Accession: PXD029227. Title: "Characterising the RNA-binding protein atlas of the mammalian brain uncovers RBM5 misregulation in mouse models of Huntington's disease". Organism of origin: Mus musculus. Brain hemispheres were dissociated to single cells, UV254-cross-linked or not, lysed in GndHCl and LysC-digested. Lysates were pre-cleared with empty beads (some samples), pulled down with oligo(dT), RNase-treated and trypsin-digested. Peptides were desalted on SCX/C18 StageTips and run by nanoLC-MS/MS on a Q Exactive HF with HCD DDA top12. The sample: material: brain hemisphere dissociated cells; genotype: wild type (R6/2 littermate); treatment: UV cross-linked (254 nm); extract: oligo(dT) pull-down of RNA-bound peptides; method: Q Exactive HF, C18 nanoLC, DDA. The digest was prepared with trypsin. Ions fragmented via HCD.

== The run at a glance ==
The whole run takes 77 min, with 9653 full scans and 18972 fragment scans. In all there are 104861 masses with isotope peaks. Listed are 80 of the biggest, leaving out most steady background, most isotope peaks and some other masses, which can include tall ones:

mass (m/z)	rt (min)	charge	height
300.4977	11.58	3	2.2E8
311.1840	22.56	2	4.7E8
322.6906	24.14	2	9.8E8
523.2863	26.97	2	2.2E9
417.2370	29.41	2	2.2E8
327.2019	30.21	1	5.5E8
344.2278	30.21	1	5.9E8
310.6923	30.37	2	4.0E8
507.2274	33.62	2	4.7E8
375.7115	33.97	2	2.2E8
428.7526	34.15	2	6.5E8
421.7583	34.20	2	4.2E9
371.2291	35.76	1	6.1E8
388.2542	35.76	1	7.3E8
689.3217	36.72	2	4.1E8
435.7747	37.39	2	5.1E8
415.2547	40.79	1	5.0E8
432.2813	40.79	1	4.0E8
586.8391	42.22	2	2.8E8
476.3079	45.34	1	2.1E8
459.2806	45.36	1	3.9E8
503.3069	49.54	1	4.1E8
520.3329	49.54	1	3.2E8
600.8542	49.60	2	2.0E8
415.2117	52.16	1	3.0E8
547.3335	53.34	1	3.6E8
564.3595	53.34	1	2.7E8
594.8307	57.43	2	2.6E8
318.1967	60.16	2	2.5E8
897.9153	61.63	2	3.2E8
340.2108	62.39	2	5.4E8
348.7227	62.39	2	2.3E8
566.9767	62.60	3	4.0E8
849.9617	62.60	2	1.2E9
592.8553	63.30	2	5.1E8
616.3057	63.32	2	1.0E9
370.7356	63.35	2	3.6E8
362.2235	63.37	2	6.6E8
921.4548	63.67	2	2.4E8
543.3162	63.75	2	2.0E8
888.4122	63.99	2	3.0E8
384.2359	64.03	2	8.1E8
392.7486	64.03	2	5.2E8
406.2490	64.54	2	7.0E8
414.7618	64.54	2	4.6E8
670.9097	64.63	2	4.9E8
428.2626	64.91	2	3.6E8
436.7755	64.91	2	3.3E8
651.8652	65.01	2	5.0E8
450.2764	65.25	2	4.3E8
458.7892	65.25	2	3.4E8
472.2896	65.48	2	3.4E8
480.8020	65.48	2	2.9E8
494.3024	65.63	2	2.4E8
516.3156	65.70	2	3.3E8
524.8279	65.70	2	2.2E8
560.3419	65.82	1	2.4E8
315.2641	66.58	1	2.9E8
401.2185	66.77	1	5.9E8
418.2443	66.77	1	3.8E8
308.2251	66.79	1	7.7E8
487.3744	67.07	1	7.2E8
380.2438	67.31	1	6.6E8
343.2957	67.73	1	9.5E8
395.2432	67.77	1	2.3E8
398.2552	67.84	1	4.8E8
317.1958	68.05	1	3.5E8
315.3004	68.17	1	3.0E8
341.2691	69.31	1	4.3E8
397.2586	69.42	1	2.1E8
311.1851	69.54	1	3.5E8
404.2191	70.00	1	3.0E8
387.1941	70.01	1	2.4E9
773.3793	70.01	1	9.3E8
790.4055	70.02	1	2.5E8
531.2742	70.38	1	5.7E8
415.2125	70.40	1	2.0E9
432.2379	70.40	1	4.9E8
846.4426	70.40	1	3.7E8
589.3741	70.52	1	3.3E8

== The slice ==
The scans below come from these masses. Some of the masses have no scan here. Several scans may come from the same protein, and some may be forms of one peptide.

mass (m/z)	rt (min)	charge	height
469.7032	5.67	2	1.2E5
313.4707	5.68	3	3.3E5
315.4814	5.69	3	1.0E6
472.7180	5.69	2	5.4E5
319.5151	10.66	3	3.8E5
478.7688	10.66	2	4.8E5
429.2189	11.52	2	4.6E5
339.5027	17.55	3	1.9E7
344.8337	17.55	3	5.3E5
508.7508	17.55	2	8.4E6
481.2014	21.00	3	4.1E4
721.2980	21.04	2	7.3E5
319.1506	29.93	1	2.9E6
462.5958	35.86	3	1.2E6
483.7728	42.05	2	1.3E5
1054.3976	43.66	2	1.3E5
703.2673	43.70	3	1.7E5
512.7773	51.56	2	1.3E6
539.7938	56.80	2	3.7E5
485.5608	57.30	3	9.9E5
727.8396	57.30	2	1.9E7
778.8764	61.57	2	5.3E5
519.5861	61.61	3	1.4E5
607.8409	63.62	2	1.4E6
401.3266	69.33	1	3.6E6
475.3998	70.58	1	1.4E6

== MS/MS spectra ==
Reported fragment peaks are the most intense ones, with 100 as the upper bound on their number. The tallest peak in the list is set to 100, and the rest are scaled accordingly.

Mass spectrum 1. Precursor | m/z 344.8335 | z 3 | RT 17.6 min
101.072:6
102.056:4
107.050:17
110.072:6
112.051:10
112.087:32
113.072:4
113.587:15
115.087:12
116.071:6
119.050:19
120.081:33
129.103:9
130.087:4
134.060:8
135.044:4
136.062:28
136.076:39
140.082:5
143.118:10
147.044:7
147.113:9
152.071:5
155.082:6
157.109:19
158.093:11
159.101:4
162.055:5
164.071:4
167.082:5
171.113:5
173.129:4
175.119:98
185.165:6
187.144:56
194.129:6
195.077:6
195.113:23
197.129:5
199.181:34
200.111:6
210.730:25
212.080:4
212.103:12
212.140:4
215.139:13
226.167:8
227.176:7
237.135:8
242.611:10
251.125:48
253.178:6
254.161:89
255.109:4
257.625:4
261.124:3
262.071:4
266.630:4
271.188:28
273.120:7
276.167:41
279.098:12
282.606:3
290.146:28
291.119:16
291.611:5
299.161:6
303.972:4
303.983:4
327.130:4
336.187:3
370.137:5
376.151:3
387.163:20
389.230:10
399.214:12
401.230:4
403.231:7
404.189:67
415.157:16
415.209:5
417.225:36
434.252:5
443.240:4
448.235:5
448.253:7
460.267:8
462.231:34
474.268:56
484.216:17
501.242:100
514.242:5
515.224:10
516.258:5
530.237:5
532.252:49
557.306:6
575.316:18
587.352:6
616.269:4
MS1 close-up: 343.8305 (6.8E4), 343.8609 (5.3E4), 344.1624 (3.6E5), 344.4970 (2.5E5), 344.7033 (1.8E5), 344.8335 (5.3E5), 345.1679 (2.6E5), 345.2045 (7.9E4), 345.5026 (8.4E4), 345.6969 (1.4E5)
Ranking:
#1 RP[Oxidation]FDPNDR: 0.65
#2 anything else: 0.35
Explained peaks:
112.087	immonium R-NH3
120.081	immonium F
157.109	y1-H2O
158.093	y1-NH3
175.119	y1
200.111	b3-H2O++
242.611	y4-NH3++
251.125	y4++
257.625	b4-H2O++
266.630	b4++
273.120	y2-NH3
290.146	y2
327.130	internal DPN
376.151	internal P[Oxidation]FD
387.163	y3-NH3
389.230	a3
399.214	b3-H2O
404.189	y3
417.225	b3
484.216	y4-NH3
501.242	y4
514.242	b4-H2O
515.224	b4-NH3
532.252	b4
616.269	y5

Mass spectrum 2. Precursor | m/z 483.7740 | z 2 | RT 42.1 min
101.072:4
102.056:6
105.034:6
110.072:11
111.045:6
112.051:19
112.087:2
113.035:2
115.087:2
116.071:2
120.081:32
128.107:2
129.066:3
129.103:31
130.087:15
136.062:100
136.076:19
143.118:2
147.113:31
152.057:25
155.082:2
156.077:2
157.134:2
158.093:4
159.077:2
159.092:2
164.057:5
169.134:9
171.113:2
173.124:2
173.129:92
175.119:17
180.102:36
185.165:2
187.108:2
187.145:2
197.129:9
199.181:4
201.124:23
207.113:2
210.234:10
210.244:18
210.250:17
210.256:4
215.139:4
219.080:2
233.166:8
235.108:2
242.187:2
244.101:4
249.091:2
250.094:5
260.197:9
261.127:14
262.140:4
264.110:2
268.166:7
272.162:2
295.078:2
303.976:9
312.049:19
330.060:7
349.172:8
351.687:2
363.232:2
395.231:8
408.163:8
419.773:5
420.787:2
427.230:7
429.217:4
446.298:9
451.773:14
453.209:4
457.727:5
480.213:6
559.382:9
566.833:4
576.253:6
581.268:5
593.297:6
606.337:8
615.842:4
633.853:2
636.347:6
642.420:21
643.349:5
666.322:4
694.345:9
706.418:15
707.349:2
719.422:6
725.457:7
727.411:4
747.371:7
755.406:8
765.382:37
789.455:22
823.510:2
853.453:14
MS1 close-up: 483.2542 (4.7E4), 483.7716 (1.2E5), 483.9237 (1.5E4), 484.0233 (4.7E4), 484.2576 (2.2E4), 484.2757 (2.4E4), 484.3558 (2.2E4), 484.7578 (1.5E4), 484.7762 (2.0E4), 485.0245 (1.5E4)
Ranking:
#1 IM[Oxidation]M[Oxidation]LSVLK: 0.90
Explained peaks:
129.103	y1-H2O
130.087	y1-NH3
147.113	y1
197.129	b2-CH4SO
215.139	y4-NH3++
242.187	y2-H2O
260.197	y2
261.127	b2
395.231	y7-CH4SO++
408.163	b3
427.230	y7++
446.298	y4
451.773	parent-CH4SO++
559.382	y5
642.420	y6-CH4SO
643.349	b6-CH4SO
706.418	y6
707.349	b6
789.455	y7-CH4SO
853.453	y7

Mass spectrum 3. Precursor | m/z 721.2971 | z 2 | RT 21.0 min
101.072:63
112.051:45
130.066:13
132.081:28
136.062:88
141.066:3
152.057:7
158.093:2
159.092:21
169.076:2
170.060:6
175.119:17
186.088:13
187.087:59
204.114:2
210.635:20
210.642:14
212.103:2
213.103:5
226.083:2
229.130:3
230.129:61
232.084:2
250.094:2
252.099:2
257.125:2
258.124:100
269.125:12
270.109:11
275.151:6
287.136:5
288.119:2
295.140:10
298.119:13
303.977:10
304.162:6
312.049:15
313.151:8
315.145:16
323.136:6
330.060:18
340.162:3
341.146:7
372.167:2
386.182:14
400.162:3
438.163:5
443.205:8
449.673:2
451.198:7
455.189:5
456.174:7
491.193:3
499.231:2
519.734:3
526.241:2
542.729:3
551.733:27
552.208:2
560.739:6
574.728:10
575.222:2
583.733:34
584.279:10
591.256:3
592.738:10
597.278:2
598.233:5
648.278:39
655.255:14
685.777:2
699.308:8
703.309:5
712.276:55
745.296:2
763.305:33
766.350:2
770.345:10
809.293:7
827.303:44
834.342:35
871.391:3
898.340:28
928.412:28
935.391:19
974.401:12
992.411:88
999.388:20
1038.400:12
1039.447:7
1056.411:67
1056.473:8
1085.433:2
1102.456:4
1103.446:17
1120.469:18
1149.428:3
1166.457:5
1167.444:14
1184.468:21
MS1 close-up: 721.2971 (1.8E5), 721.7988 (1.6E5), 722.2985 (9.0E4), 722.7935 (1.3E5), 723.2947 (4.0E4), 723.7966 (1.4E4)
Ranking:
#1 AWQGTADGGM[Oxidation]M[Oxidation]ER: 0.99
Explained peaks:
101.072	immonium Q
158.093	y1-NH3
159.092	immonium W
175.119	y1
230.129	a2
258.124	b2
270.109	internal TAD-H2O
287.136	y2-NH3
288.119	internal TAD
304.162	y2
372.167	internal WQG
386.182	b3
443.205	b4
449.673	y8++
451.198	y3
491.193	y9-H2O++
526.241	b5-H2O
560.739	y11-CH4SO++
583.733	y11-H2O++
591.256	y5-CH4SO
592.738	y11++
597.278	b6-H2O
598.233	y4
648.278	y6-CH4SO
655.255	y5
685.777	y12++
712.276	y6
763.305	y7-CH4SO
809.293	y7-H2O
827.303	y7
834.342	y8-CH4SO
898.340	y8
935.391	y9-CH4SO
992.411	y10-CH4SO
999.388	y9
1038.400	y10-H2O
1056.411	y10
1120.469	y11-CH4SO
1166.457	y11-H2O
1167.444	y11-NH3
1184.468	y11

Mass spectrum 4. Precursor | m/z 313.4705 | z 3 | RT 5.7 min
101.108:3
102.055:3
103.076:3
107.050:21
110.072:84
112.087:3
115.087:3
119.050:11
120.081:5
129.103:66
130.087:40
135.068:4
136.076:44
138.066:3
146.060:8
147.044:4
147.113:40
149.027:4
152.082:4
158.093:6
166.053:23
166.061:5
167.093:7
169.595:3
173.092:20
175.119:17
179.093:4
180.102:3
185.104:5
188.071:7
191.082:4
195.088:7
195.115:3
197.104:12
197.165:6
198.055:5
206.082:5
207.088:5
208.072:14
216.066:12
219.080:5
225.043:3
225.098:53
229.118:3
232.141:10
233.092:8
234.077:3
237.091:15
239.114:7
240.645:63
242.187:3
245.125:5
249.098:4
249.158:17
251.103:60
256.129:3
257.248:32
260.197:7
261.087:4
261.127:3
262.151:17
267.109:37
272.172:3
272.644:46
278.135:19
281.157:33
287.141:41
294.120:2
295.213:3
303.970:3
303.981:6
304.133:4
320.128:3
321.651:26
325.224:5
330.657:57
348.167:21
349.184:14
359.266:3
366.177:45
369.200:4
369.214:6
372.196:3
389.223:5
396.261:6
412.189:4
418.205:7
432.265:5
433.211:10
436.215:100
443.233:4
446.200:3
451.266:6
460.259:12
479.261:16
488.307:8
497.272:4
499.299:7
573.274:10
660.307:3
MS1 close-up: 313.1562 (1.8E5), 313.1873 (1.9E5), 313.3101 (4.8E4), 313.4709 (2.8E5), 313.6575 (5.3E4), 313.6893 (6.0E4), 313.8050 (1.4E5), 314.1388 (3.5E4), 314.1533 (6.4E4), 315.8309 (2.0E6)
Ranking:
#1 DYSHSSSR: 0.99
Explained peaks:
110.072	immonium H
112.087	immonium R-NH3
136.076	immonium Y
158.093	y1-NH3
175.119	y1
245.125	y2-NH3
251.103	a2
261.087	b2-H2O
262.151	y2
278.135	y5-H2O++
287.141	y5++
321.651	y6-H2O++
330.657	y6++
349.184	y3
412.189	y7++
418.205	y4-H2O
436.215	y4
573.274	y5
660.307	y6

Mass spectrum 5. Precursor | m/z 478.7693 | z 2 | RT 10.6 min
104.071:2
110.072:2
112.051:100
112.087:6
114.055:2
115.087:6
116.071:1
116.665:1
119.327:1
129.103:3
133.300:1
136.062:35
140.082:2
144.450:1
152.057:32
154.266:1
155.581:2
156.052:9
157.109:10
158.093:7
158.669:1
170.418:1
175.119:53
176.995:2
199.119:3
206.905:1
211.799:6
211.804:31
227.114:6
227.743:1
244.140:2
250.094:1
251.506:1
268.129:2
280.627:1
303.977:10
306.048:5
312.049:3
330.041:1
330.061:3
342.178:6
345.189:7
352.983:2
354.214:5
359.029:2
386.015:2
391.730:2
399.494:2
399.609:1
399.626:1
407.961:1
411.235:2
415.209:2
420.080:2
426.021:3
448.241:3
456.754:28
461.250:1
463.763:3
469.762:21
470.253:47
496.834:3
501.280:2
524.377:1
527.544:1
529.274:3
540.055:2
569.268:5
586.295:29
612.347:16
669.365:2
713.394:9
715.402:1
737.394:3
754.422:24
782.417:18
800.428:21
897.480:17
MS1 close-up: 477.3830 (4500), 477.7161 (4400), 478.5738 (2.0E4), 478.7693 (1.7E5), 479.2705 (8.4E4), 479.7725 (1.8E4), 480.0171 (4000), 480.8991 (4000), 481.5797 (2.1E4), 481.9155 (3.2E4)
Ranking:
#1 RSTPSGPVR: 0.99
Explained peaks:
112.087	immonium R-NH3
157.109	y1-H2O
158.093	y1-NH3
175.119	y1
227.114	b2-NH3
244.140	b2
342.178	b7++
345.189	b3
354.214	y3-NH3
411.235	y4-NH3
469.762	parent-H2O++
470.253	parent-NH3++
501.280	a5
529.274	b5
569.268	b6-NH3
586.295	b6
612.347	y6
713.394	y7
754.422	a8
782.417	b8
800.428	y8

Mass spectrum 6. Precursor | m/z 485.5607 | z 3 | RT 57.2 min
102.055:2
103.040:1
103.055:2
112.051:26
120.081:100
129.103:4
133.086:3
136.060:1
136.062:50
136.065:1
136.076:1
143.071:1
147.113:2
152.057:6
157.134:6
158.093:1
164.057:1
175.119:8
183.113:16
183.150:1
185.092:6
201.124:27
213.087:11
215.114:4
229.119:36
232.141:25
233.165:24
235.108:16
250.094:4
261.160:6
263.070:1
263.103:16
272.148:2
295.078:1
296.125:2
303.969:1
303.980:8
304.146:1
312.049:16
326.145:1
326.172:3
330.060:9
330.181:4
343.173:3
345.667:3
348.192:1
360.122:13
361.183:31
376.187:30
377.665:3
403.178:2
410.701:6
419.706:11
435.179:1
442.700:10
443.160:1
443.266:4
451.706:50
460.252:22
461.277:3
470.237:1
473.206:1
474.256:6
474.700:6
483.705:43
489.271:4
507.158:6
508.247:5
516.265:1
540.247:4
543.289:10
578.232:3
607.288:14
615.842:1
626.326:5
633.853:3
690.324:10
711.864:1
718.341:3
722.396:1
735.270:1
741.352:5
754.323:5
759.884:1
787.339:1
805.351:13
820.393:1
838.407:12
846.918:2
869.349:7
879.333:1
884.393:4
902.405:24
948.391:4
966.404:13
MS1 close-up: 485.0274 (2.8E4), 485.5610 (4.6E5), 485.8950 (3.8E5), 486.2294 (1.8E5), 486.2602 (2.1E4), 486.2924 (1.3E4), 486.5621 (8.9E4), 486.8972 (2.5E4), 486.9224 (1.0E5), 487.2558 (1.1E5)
Ranking:
#1 LDFLPDM[Oxidation]M[Oxidation]VEGR: 0.99
Explained peaks:
102.055	immonium E
120.081	immonium F
158.093	y1-NH3
175.119	y1
185.092	internal PD-CO
201.124	a2
213.087	internal PD
215.114	y2-NH3
229.119	b2
232.141	y2
233.165	internal FL-CO
235.108	internal DF-CO
261.160	internal FL
263.070	internal DM[Oxidation]
263.103	internal DF
272.148	y5-CH4SO++
295.078	internal M[Oxidation]M[Oxidation]
304.146	y5++
326.172	internal LPD
343.173	y3-H2O
345.667	y6-CH4SO++
348.192	a3
360.122	internal PDM[Oxidation]
361.183	y3
376.187	b3
377.665	y6++
403.178	y7-CH4SO++
435.179	y7++
451.706	y8-CH4SO++
460.252	y4
461.277	a4
473.206	internal LPDM[Oxidation]
474.700	y8-H2O++
483.705	y8++
489.271	b4
507.158	internal PDM[Oxidation]M[Oxidation]
508.247	y9-CH4SO++
540.247	y9++
543.289	y5-CH4SO
607.288	y5
690.324	y6-CH4SO
735.270	internal PDM[Oxidation]M[Oxidation]VE
754.323	y6
805.351	y7-CH4SO
869.349	y7
902.405	y8-CH4SO
948.391	y8-H2O
966.404	y8

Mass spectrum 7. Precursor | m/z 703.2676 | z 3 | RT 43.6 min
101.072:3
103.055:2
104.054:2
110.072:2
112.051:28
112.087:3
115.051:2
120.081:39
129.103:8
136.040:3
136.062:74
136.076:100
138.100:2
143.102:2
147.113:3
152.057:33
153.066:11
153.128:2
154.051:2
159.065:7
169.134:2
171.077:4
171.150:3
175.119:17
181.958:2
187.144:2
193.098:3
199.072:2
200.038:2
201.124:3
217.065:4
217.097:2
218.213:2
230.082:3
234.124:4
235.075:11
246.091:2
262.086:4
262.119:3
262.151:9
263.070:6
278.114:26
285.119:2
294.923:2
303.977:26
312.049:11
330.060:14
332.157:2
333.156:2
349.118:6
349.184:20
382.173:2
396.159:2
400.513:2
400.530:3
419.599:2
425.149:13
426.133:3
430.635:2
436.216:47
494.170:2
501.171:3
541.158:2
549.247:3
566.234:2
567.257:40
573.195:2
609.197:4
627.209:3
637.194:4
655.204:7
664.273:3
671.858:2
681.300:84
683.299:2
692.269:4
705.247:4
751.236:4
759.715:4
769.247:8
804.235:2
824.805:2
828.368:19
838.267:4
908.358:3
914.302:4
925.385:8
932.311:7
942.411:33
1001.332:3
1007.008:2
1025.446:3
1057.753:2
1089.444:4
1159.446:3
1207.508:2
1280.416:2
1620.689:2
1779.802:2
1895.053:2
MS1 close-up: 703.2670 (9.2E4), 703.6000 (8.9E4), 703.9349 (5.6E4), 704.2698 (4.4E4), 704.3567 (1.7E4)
Ranking:
#1 GGYM[Oxidation]DDGGYSM[Oxidation]NFNMSSSR: 0.99
Explained peaks:
104.054	immonium M
112.087	immonium R-NH3
115.051	b2
120.081	immonium F
136.076	immonium Y
175.119	y1
217.065	internal SM[Oxidation]-H2O
234.124	internal NF-CO
235.075	internal SM[Oxidation]
246.091	internal NM
262.086	internal M[Oxidation]N
262.119	internal NF
262.151	y2
263.070	internal M[Oxidation]D
278.114	b3
332.157	y3-NH3
349.118	internal SM[Oxidation]N
349.184	y3
425.149	b4
426.133	internal YM[Oxidation]D
436.216	y4
541.158	internal YM[Oxidation]DD
549.247	y5-H2O
567.257	y5
627.209	a6
637.194	b6-H2O
655.204	b6
664.273	y6-NH3
681.300	y6
705.247	b8-CH4SO
751.236	b8-H2O
769.247	b8
828.368	y7
914.302	b9-H2O
925.385	y8-NH3
932.311	b9
942.411	y8
1001.332	b10-H2O
1025.446	y9-CH4SO
1089.444	y9
1159.446	y10-NH3
1280.416	b12

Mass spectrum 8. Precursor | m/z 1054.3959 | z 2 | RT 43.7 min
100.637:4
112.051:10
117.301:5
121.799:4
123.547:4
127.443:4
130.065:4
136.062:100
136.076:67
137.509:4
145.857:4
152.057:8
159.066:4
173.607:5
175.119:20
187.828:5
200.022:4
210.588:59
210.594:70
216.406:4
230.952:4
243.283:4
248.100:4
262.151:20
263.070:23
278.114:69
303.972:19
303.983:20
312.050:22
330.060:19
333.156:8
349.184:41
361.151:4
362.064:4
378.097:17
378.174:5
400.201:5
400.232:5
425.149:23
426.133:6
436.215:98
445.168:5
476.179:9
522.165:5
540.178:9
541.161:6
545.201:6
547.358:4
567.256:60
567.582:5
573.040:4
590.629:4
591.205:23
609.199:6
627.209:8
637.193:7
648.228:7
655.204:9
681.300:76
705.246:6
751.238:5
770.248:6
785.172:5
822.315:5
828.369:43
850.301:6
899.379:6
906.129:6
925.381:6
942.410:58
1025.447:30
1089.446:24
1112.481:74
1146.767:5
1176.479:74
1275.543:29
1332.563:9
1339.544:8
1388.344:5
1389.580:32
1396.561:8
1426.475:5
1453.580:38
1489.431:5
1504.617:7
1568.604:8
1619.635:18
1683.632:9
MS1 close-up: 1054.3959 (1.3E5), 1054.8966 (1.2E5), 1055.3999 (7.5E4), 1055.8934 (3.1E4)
The same neutral mass as scan 7, at another charge and at about the same time. The peaks in common include scan 7's y2, y3, y4, y5, y6, y7, y8 and y9.
Ranking:
#1 GGYM[Oxidation]DDGGYSM[Oxidation]NFNMSSSR: 0.99
Explained peaks:
136.076	immonium Y
175.119	y1
262.151	y2
263.070	internal M[Oxidation]D
278.114	b3
349.184	y3
361.151	b4-CH4SO
378.097	internal M[Oxidation]DD
425.149	b4
426.133	internal YM[Oxidation]D
436.215	y4
476.179	b5-CH4SO
522.165	b5-H2O
540.178	b5
541.161	internal YM[Oxidation]DD
567.256	y5
591.205	b6-CH4SO
627.209	a6
637.193	b6-H2O
648.228	b7-CH4SO
655.204	b6
681.300	y6
705.246	b8-CH4SO
751.238	b8-H2O
828.369	y7
925.381	y8-NH3
942.410	y8
1025.447	y9-CH4SO
1089.446	y9
1112.481	y10-CH4SO
1176.479	y10
1275.543	y11-CH4SO
1332.563	y12-CH4SO
1339.544	y11
1389.580	y13-CH4SO
1396.561	y12
1453.580	y13
1504.617	y14-CH4SO
1568.604	y14
1619.635	y15-CH4SO
1683.632	y15

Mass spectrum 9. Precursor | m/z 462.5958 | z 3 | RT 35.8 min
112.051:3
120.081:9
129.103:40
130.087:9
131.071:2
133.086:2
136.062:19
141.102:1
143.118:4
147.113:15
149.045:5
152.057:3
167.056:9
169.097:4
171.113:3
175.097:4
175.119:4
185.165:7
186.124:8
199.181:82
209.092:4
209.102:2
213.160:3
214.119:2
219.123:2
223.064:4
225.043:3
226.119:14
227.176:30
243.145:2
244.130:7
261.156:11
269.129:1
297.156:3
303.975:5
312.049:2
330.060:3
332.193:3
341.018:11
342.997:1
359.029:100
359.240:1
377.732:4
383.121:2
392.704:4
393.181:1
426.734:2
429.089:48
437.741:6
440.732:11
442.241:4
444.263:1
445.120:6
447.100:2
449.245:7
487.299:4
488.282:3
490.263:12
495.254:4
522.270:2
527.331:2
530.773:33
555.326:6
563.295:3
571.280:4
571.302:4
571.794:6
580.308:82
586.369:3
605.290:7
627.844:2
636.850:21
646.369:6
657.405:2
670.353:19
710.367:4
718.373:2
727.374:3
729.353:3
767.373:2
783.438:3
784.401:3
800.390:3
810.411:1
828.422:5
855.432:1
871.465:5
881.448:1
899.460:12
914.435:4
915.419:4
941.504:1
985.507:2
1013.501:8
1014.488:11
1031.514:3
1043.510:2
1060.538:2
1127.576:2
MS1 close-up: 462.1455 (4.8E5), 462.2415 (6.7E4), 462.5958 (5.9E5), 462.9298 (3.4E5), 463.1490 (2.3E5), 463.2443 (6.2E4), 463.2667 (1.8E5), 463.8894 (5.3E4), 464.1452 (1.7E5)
Ranking:
#1 LLVADRIN[Deamidated]GTANK: 0.99
Explained peaks:
129.103	y1-H2O
130.087	y1-NH3
147.113	y1
199.181	a2
227.176	b2
243.145	y2-H2O
244.130	y2-NH3
261.156	y2
332.193	y3
437.741	y8++
442.241	internal VADR
490.263	y5
495.254	y9++
530.773	y10++
571.302	y11-H2O++
571.794	y11-NH3++
580.308	y11++
605.290	y6
627.844	y12-H2O++
636.850	y12++
718.373	y7
1043.510	y10-NH3
1060.538	y10

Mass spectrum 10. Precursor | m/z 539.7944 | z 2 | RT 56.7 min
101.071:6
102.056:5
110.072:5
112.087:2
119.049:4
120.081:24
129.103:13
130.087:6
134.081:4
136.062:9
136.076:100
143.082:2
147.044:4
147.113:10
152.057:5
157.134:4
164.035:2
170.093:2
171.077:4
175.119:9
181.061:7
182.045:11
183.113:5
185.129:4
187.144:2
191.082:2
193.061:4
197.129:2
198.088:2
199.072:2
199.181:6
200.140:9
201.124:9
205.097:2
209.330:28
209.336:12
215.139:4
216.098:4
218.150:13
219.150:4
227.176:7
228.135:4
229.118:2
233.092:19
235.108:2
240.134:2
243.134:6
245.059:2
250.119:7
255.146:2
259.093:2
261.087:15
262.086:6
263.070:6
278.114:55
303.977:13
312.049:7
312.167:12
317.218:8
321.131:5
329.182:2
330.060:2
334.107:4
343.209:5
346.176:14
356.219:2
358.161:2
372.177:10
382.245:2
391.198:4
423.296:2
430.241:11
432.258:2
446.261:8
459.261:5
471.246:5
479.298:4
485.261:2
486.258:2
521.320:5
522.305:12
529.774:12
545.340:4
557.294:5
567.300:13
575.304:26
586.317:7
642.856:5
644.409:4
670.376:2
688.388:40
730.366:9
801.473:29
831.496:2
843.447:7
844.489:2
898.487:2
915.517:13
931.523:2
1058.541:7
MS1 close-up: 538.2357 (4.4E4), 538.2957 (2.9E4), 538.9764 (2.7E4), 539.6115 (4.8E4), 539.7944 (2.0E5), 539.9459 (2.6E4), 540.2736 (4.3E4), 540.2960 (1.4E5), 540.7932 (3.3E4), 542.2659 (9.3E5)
Ranking:
#1 YNILEEVAK: 0.99
Explained peaks:
102.056	immonium E
129.103	y1-H2O
130.087	y1-NH3
136.076	immonium Y
147.113	y1
199.181	internal IL-CO
200.140	y2-H2O
201.124	y2-NH3
215.139	internal LE-CO
218.150	y2
227.176	internal IL
228.135	internal NI
229.118	internal EV
243.134	internal LE
250.119	a2
259.093	internal EE
261.087	b2-NH3
278.114	b2
317.218	y3
356.219	internal ILE
358.161	internal EEV
372.177	internal LEE
391.198	b3
446.261	y4
471.246	internal LEEV
485.261	internal ILEE
557.294	y5-H2O
575.304	y5
670.376	y6-H2O
688.388	y6
801.473	y7
898.487	y8-NH3
915.517	y8

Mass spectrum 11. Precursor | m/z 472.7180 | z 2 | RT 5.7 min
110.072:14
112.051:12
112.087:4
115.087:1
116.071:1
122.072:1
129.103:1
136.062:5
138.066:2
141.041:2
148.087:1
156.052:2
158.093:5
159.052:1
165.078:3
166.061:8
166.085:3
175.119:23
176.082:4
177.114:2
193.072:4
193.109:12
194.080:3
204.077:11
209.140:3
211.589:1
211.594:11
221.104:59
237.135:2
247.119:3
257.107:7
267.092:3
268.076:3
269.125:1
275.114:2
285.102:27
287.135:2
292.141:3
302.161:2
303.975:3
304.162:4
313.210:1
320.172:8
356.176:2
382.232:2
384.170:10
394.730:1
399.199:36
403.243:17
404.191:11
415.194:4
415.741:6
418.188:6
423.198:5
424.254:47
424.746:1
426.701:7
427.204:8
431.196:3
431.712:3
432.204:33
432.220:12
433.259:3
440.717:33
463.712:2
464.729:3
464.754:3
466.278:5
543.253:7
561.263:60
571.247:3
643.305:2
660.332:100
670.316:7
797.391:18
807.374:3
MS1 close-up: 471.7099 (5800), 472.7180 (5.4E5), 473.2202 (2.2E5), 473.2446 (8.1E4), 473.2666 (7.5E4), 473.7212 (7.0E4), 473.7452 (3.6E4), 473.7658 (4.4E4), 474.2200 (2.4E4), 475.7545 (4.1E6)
Ranking:
#1 M[Oxidation]HVEQER: 0.99
Explained peaks:
110.072	immonium H
112.087	immonium R-NH3
158.093	y1-NH3
175.119	y1
209.140	internal HV-CO
221.104	b2-CH4SO
237.135	internal HV
257.107	b4++
267.092	b2-H2O
285.102	b2
287.135	y2-NH3
304.162	y2
320.172	b3-CH4SO
356.176	a3
384.170	b3
399.199	y6++
415.194	y3-NH3
432.220	y3
440.717	parent-CH4SO++
463.712	parent-H2O++
543.253	y4-H2O
561.263	y4
643.305	y5-NH3
660.332	y5
797.391	y6

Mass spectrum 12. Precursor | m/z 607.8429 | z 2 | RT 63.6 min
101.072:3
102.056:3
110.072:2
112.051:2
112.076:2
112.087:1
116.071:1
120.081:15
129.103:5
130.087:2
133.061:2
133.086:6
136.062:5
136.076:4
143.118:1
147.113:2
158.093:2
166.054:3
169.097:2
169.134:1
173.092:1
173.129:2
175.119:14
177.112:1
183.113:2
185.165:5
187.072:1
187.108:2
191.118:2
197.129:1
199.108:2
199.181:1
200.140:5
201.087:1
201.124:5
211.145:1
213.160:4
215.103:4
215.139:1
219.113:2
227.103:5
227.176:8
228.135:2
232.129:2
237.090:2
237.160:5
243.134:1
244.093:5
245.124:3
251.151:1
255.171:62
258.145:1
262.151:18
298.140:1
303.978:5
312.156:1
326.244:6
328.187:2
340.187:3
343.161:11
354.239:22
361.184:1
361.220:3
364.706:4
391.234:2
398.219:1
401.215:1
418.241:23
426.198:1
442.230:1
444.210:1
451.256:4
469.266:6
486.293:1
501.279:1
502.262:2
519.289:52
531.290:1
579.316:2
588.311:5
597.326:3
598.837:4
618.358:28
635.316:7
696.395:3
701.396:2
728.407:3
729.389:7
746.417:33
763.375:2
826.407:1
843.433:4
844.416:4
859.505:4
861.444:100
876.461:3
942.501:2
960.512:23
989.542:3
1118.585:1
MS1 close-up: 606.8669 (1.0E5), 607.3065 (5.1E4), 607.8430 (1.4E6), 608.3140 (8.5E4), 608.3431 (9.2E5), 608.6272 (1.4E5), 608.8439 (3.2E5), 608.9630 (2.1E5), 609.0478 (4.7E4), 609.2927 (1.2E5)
Ranking: unidentified

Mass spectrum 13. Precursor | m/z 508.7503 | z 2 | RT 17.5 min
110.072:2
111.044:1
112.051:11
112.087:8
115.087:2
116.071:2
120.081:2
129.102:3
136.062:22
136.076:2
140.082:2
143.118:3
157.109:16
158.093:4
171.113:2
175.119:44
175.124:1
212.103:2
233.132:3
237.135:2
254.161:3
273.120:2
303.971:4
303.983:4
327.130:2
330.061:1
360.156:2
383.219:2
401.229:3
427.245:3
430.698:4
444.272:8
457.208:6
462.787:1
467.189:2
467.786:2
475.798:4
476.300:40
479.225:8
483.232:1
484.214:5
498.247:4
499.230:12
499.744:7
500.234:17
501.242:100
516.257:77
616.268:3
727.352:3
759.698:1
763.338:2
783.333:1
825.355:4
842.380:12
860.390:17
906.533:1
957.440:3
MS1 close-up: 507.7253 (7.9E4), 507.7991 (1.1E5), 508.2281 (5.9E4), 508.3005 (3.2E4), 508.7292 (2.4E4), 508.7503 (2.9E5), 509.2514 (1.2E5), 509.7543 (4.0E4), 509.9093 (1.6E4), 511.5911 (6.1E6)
Ranking:
#1 RPFDPNDR: 0.99
Explained peaks:
112.087	immonium R-NH3
120.081	immonium F
157.109	y1-H2O
158.093	y1-NH3
175.119	y1
212.103	internal PN
237.135	b2-NH3
254.161	b2
273.120	y2-NH3
327.130	internal DPN
360.156	internal PFD
383.219	b3-H2O
401.229	b3
430.698	y7++
457.208	internal PFDP
483.232	y4-H2O
484.214	y4-NH3
498.247	b4-H2O
499.230	b4-NH3
499.744	parent-H2O++
500.234	parent-NH3++
501.242	y4
516.257	b4
616.268	y5
727.352	b6
763.338	y6
825.355	b7-NH3
842.380	b7
860.390	y7

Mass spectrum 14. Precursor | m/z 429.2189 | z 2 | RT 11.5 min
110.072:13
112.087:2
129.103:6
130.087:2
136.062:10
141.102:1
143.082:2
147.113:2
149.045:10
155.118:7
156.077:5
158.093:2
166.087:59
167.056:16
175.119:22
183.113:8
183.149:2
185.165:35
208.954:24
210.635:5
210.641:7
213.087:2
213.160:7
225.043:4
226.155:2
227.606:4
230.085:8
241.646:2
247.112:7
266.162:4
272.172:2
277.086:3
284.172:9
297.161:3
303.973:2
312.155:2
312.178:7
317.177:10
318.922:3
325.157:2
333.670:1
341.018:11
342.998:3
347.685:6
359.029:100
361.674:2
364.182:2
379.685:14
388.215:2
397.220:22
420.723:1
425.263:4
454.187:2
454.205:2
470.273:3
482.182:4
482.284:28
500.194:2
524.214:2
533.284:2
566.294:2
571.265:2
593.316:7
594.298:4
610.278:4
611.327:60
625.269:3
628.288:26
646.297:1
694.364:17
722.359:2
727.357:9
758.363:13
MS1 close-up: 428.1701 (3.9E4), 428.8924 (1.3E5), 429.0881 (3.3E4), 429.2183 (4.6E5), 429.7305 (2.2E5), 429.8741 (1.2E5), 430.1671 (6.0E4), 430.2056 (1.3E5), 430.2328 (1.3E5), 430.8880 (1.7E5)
Ranking:
#1 VM[Oxidation]EGLHR: 0.99
Explained peaks:
110.072	immonium H
112.087	immonium R-NH3
158.093	y1-NH3
175.119	y1
183.113	b2-CH4SO
241.646	y4++
247.112	b2
297.161	y5-H2O++
312.155	b3-CH4SO
312.178	y2
347.685	y6-CH4SO++
379.685	y6++
397.220	parent-CH4SO++
425.263	y3
482.284	y4
593.316	y5-H2O
594.298	y5-NH3
611.327	y5
694.364	y6-CH4SO
758.363	y6

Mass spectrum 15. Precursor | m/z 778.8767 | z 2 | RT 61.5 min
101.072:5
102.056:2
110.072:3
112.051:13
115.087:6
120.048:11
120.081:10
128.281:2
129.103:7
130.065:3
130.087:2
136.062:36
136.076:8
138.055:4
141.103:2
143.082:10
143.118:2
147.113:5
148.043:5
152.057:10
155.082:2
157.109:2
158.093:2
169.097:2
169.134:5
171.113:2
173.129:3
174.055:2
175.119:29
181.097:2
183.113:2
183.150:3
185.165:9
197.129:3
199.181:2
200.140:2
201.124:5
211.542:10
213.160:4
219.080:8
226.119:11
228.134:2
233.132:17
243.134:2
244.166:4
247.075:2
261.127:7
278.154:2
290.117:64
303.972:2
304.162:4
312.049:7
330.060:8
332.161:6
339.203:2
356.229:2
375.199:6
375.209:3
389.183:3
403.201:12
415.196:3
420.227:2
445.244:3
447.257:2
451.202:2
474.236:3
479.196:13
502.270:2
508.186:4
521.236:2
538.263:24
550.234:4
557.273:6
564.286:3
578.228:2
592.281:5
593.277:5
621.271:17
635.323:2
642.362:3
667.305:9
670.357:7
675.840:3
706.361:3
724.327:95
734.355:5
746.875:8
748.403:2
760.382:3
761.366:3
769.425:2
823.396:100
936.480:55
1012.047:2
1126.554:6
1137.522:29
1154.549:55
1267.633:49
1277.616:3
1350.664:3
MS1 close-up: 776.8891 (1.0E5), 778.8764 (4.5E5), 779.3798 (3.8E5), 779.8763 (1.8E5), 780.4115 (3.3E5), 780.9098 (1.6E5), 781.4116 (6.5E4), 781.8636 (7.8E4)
Ranking:
#1 AAM[Oxidation]IW[Dioxidation]IVGEYAER: 0.90
Explained peaks:
102.056	immonium E
115.087	a2
136.076	immonium Y
143.082	b2
157.109	y1-H2O
158.093	y1-NH3
175.119	y1
185.165	internal IV-CO
213.160	internal IV
219.080	internal AM[Oxidation]
226.119	b3-CH4SO
233.132	internal M[Oxidation]I-CO
261.127	internal M[Oxidation]I
290.117	b3
304.162	y2
332.161	internal IW[Dioxidation]
339.203	b4-CH4SO
375.199	y3
375.209	a4
403.201	b4
445.244	internal IW[Dioxidation]I
479.196	internal M[Oxidation]IW[Dioxidation]
521.236	y4-NH3
538.263	y4
550.234	internal AM[Oxidation]IW[Dioxidation]
557.273	b5-CH4SO
592.281	internal M[Oxidation]IW[Dioxidation]I
593.277	a5
621.271	b5
667.305	y5
670.357	b6-CH4SO
706.361	a6
724.327	y6
734.355	b6
746.875	parent-CH4SO++
769.425	b7-CH4SO
823.396	y7
936.480	y8
1137.522	y9-NH3
1154.549	y9
1267.633	y10
1350.664	y11-CH4SO

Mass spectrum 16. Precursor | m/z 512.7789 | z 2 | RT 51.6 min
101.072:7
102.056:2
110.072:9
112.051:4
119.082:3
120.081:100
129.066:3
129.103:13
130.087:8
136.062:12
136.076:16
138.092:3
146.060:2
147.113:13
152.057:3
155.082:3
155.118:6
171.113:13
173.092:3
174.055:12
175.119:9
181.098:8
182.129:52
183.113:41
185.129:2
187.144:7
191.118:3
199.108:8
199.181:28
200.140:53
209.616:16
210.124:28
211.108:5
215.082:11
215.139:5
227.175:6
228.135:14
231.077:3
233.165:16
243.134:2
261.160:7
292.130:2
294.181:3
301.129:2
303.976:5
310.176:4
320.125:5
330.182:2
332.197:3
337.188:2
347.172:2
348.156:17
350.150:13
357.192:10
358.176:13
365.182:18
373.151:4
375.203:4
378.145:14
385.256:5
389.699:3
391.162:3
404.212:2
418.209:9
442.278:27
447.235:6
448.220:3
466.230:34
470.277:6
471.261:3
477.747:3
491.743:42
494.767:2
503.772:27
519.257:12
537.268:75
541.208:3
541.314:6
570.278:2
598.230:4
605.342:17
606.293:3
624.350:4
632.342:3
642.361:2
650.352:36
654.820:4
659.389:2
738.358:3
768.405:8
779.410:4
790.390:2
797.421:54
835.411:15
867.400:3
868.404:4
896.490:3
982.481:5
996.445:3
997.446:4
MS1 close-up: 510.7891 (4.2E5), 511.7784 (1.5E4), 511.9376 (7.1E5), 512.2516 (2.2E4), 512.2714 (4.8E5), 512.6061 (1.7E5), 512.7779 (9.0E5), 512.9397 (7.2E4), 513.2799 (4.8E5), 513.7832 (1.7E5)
Ranking:
#1 QVFLATW[Dioxidation]K: 0.90
Explained peaks:
101.072	a1
120.081	immonium F
129.103	y1-H2O
130.087	y1-NH3
147.113	y1
155.082	internal AT-H2O
173.092	internal AT
185.129	internal LA
200.140	a2
210.124	b2-H2O
211.108	b2-NH3
228.135	b2
233.165	internal FL-CO
261.160	internal FL
292.130	internal TW[Dioxidation]-CO
320.125	internal TW[Dioxidation]
332.197	internal FLA
347.172	y2-H2O
348.156	y2-NH3
357.192	b3-H2O
358.176	b3-NH3
365.182	y2
373.151	internal ATW[Dioxidation]-H2O
375.203	b3
391.162	internal ATW[Dioxidation]
448.220	y3-H2O
466.230	y3
470.277	b4-H2O
471.261	b4-NH3
503.772	parent-H2O++
519.257	y4-H2O
537.268	y4
541.314	b5-H2O
632.342	y5-H2O
642.361	b6-H2O
650.352	y5
779.410	y6-H2O
797.421	y6
896.490	y7

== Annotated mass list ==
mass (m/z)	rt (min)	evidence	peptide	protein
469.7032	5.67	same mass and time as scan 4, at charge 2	DYSHSSSR	Rbmxl1
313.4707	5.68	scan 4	DYSHSSSR	Rbmxl1
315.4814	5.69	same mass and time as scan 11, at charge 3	M[Oxidation]HVEQER	Safb
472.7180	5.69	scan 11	M[Oxidation]HVEQER	Safb
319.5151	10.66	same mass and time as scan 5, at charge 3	RSTPSGPVR	Rbmxl1
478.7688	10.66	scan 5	RSTPSGPVR	Rbmxl1
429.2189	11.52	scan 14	VM[Oxidation]EGLHR	Uggt1
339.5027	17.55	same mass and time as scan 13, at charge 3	RPFDPNDR	Srsf7
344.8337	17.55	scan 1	RP[Oxidation]FDPNDR (uncertain)	Srsf7, if the peptide is right
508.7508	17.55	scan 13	RPFDPNDR	Srsf7
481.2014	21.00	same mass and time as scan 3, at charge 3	AWQGTADGGM[Oxidation]M[Oxidation]ER	Safb
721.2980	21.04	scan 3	AWQGTADGGM[Oxidation]M[Oxidation]ER	Safb
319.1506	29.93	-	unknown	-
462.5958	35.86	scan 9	LLVADRIN[Deamidated]GTANK	Celf2
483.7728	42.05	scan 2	IM[Oxidation]M[Oxidation]LSVLK	Uggt1
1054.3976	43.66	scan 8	GGYM[Oxidation]DDGGYSM[Oxidation]NFNMSSSR	Rbmxl1
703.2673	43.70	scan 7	GGYM[Oxidation]DDGGYSM[Oxidation]NFNMSSSR	Rbmxl1
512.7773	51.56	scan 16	QVFLATW[Dioxidation]K	Ap2b1
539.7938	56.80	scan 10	YNILEEVAK	Nos1
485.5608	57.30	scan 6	LDFLPDM[Oxidation]M[Oxidation]VEGR	Celf2
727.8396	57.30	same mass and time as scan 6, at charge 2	LDFLPDM[Oxidation]M[Oxidation]VEGR	Celf2
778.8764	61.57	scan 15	AAM[Oxidation]IW[Dioxidation]IVGEYAER	Ap2b1 (or a close relative)
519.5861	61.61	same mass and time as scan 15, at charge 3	AAM[Oxidation]IW[Dioxidation]IVGEYAER	Ap2b1 (or a close relative)
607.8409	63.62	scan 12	unknown	-
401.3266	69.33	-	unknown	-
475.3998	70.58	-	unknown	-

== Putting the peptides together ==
- Scans 2 and 14: 2 peptides of UDP-glucose:glycoprotein glucosyltransferase 1 (Uggt1, Q6P5E4). These scans cover residues 420-426 and 1273-1280 of its 1551 residues.
- Scans 3 and 11: 2 peptides of Scaffold attachment factor B1 (Safb, D3YXK2). These scans cover residues 695-701 and 854-866 of its 937 residues.
- Scans 4, 5, 7 and 8: 3 peptides of RNA binding motif protein, X-linked-like-1 (Rbmxl1, Q91VM5). These scans cover residues 123-141, 161-169 and 242-249 of its 388 residues.
- Scans 6 and 9: 2 peptides of CUGBP, Elav-like family member 2 (Celf2, A0AAA9WVX7). These scans cover residues 7-31 of its 519 residues.
- Scans 15 and 16: 2 peptides of AP-2 complex subunit beta (Ap2b1, Q9DBG3). These scans cover residues 446-458 and 835-842 of its 937 residues. 1 of the peptides could also come from a close relative.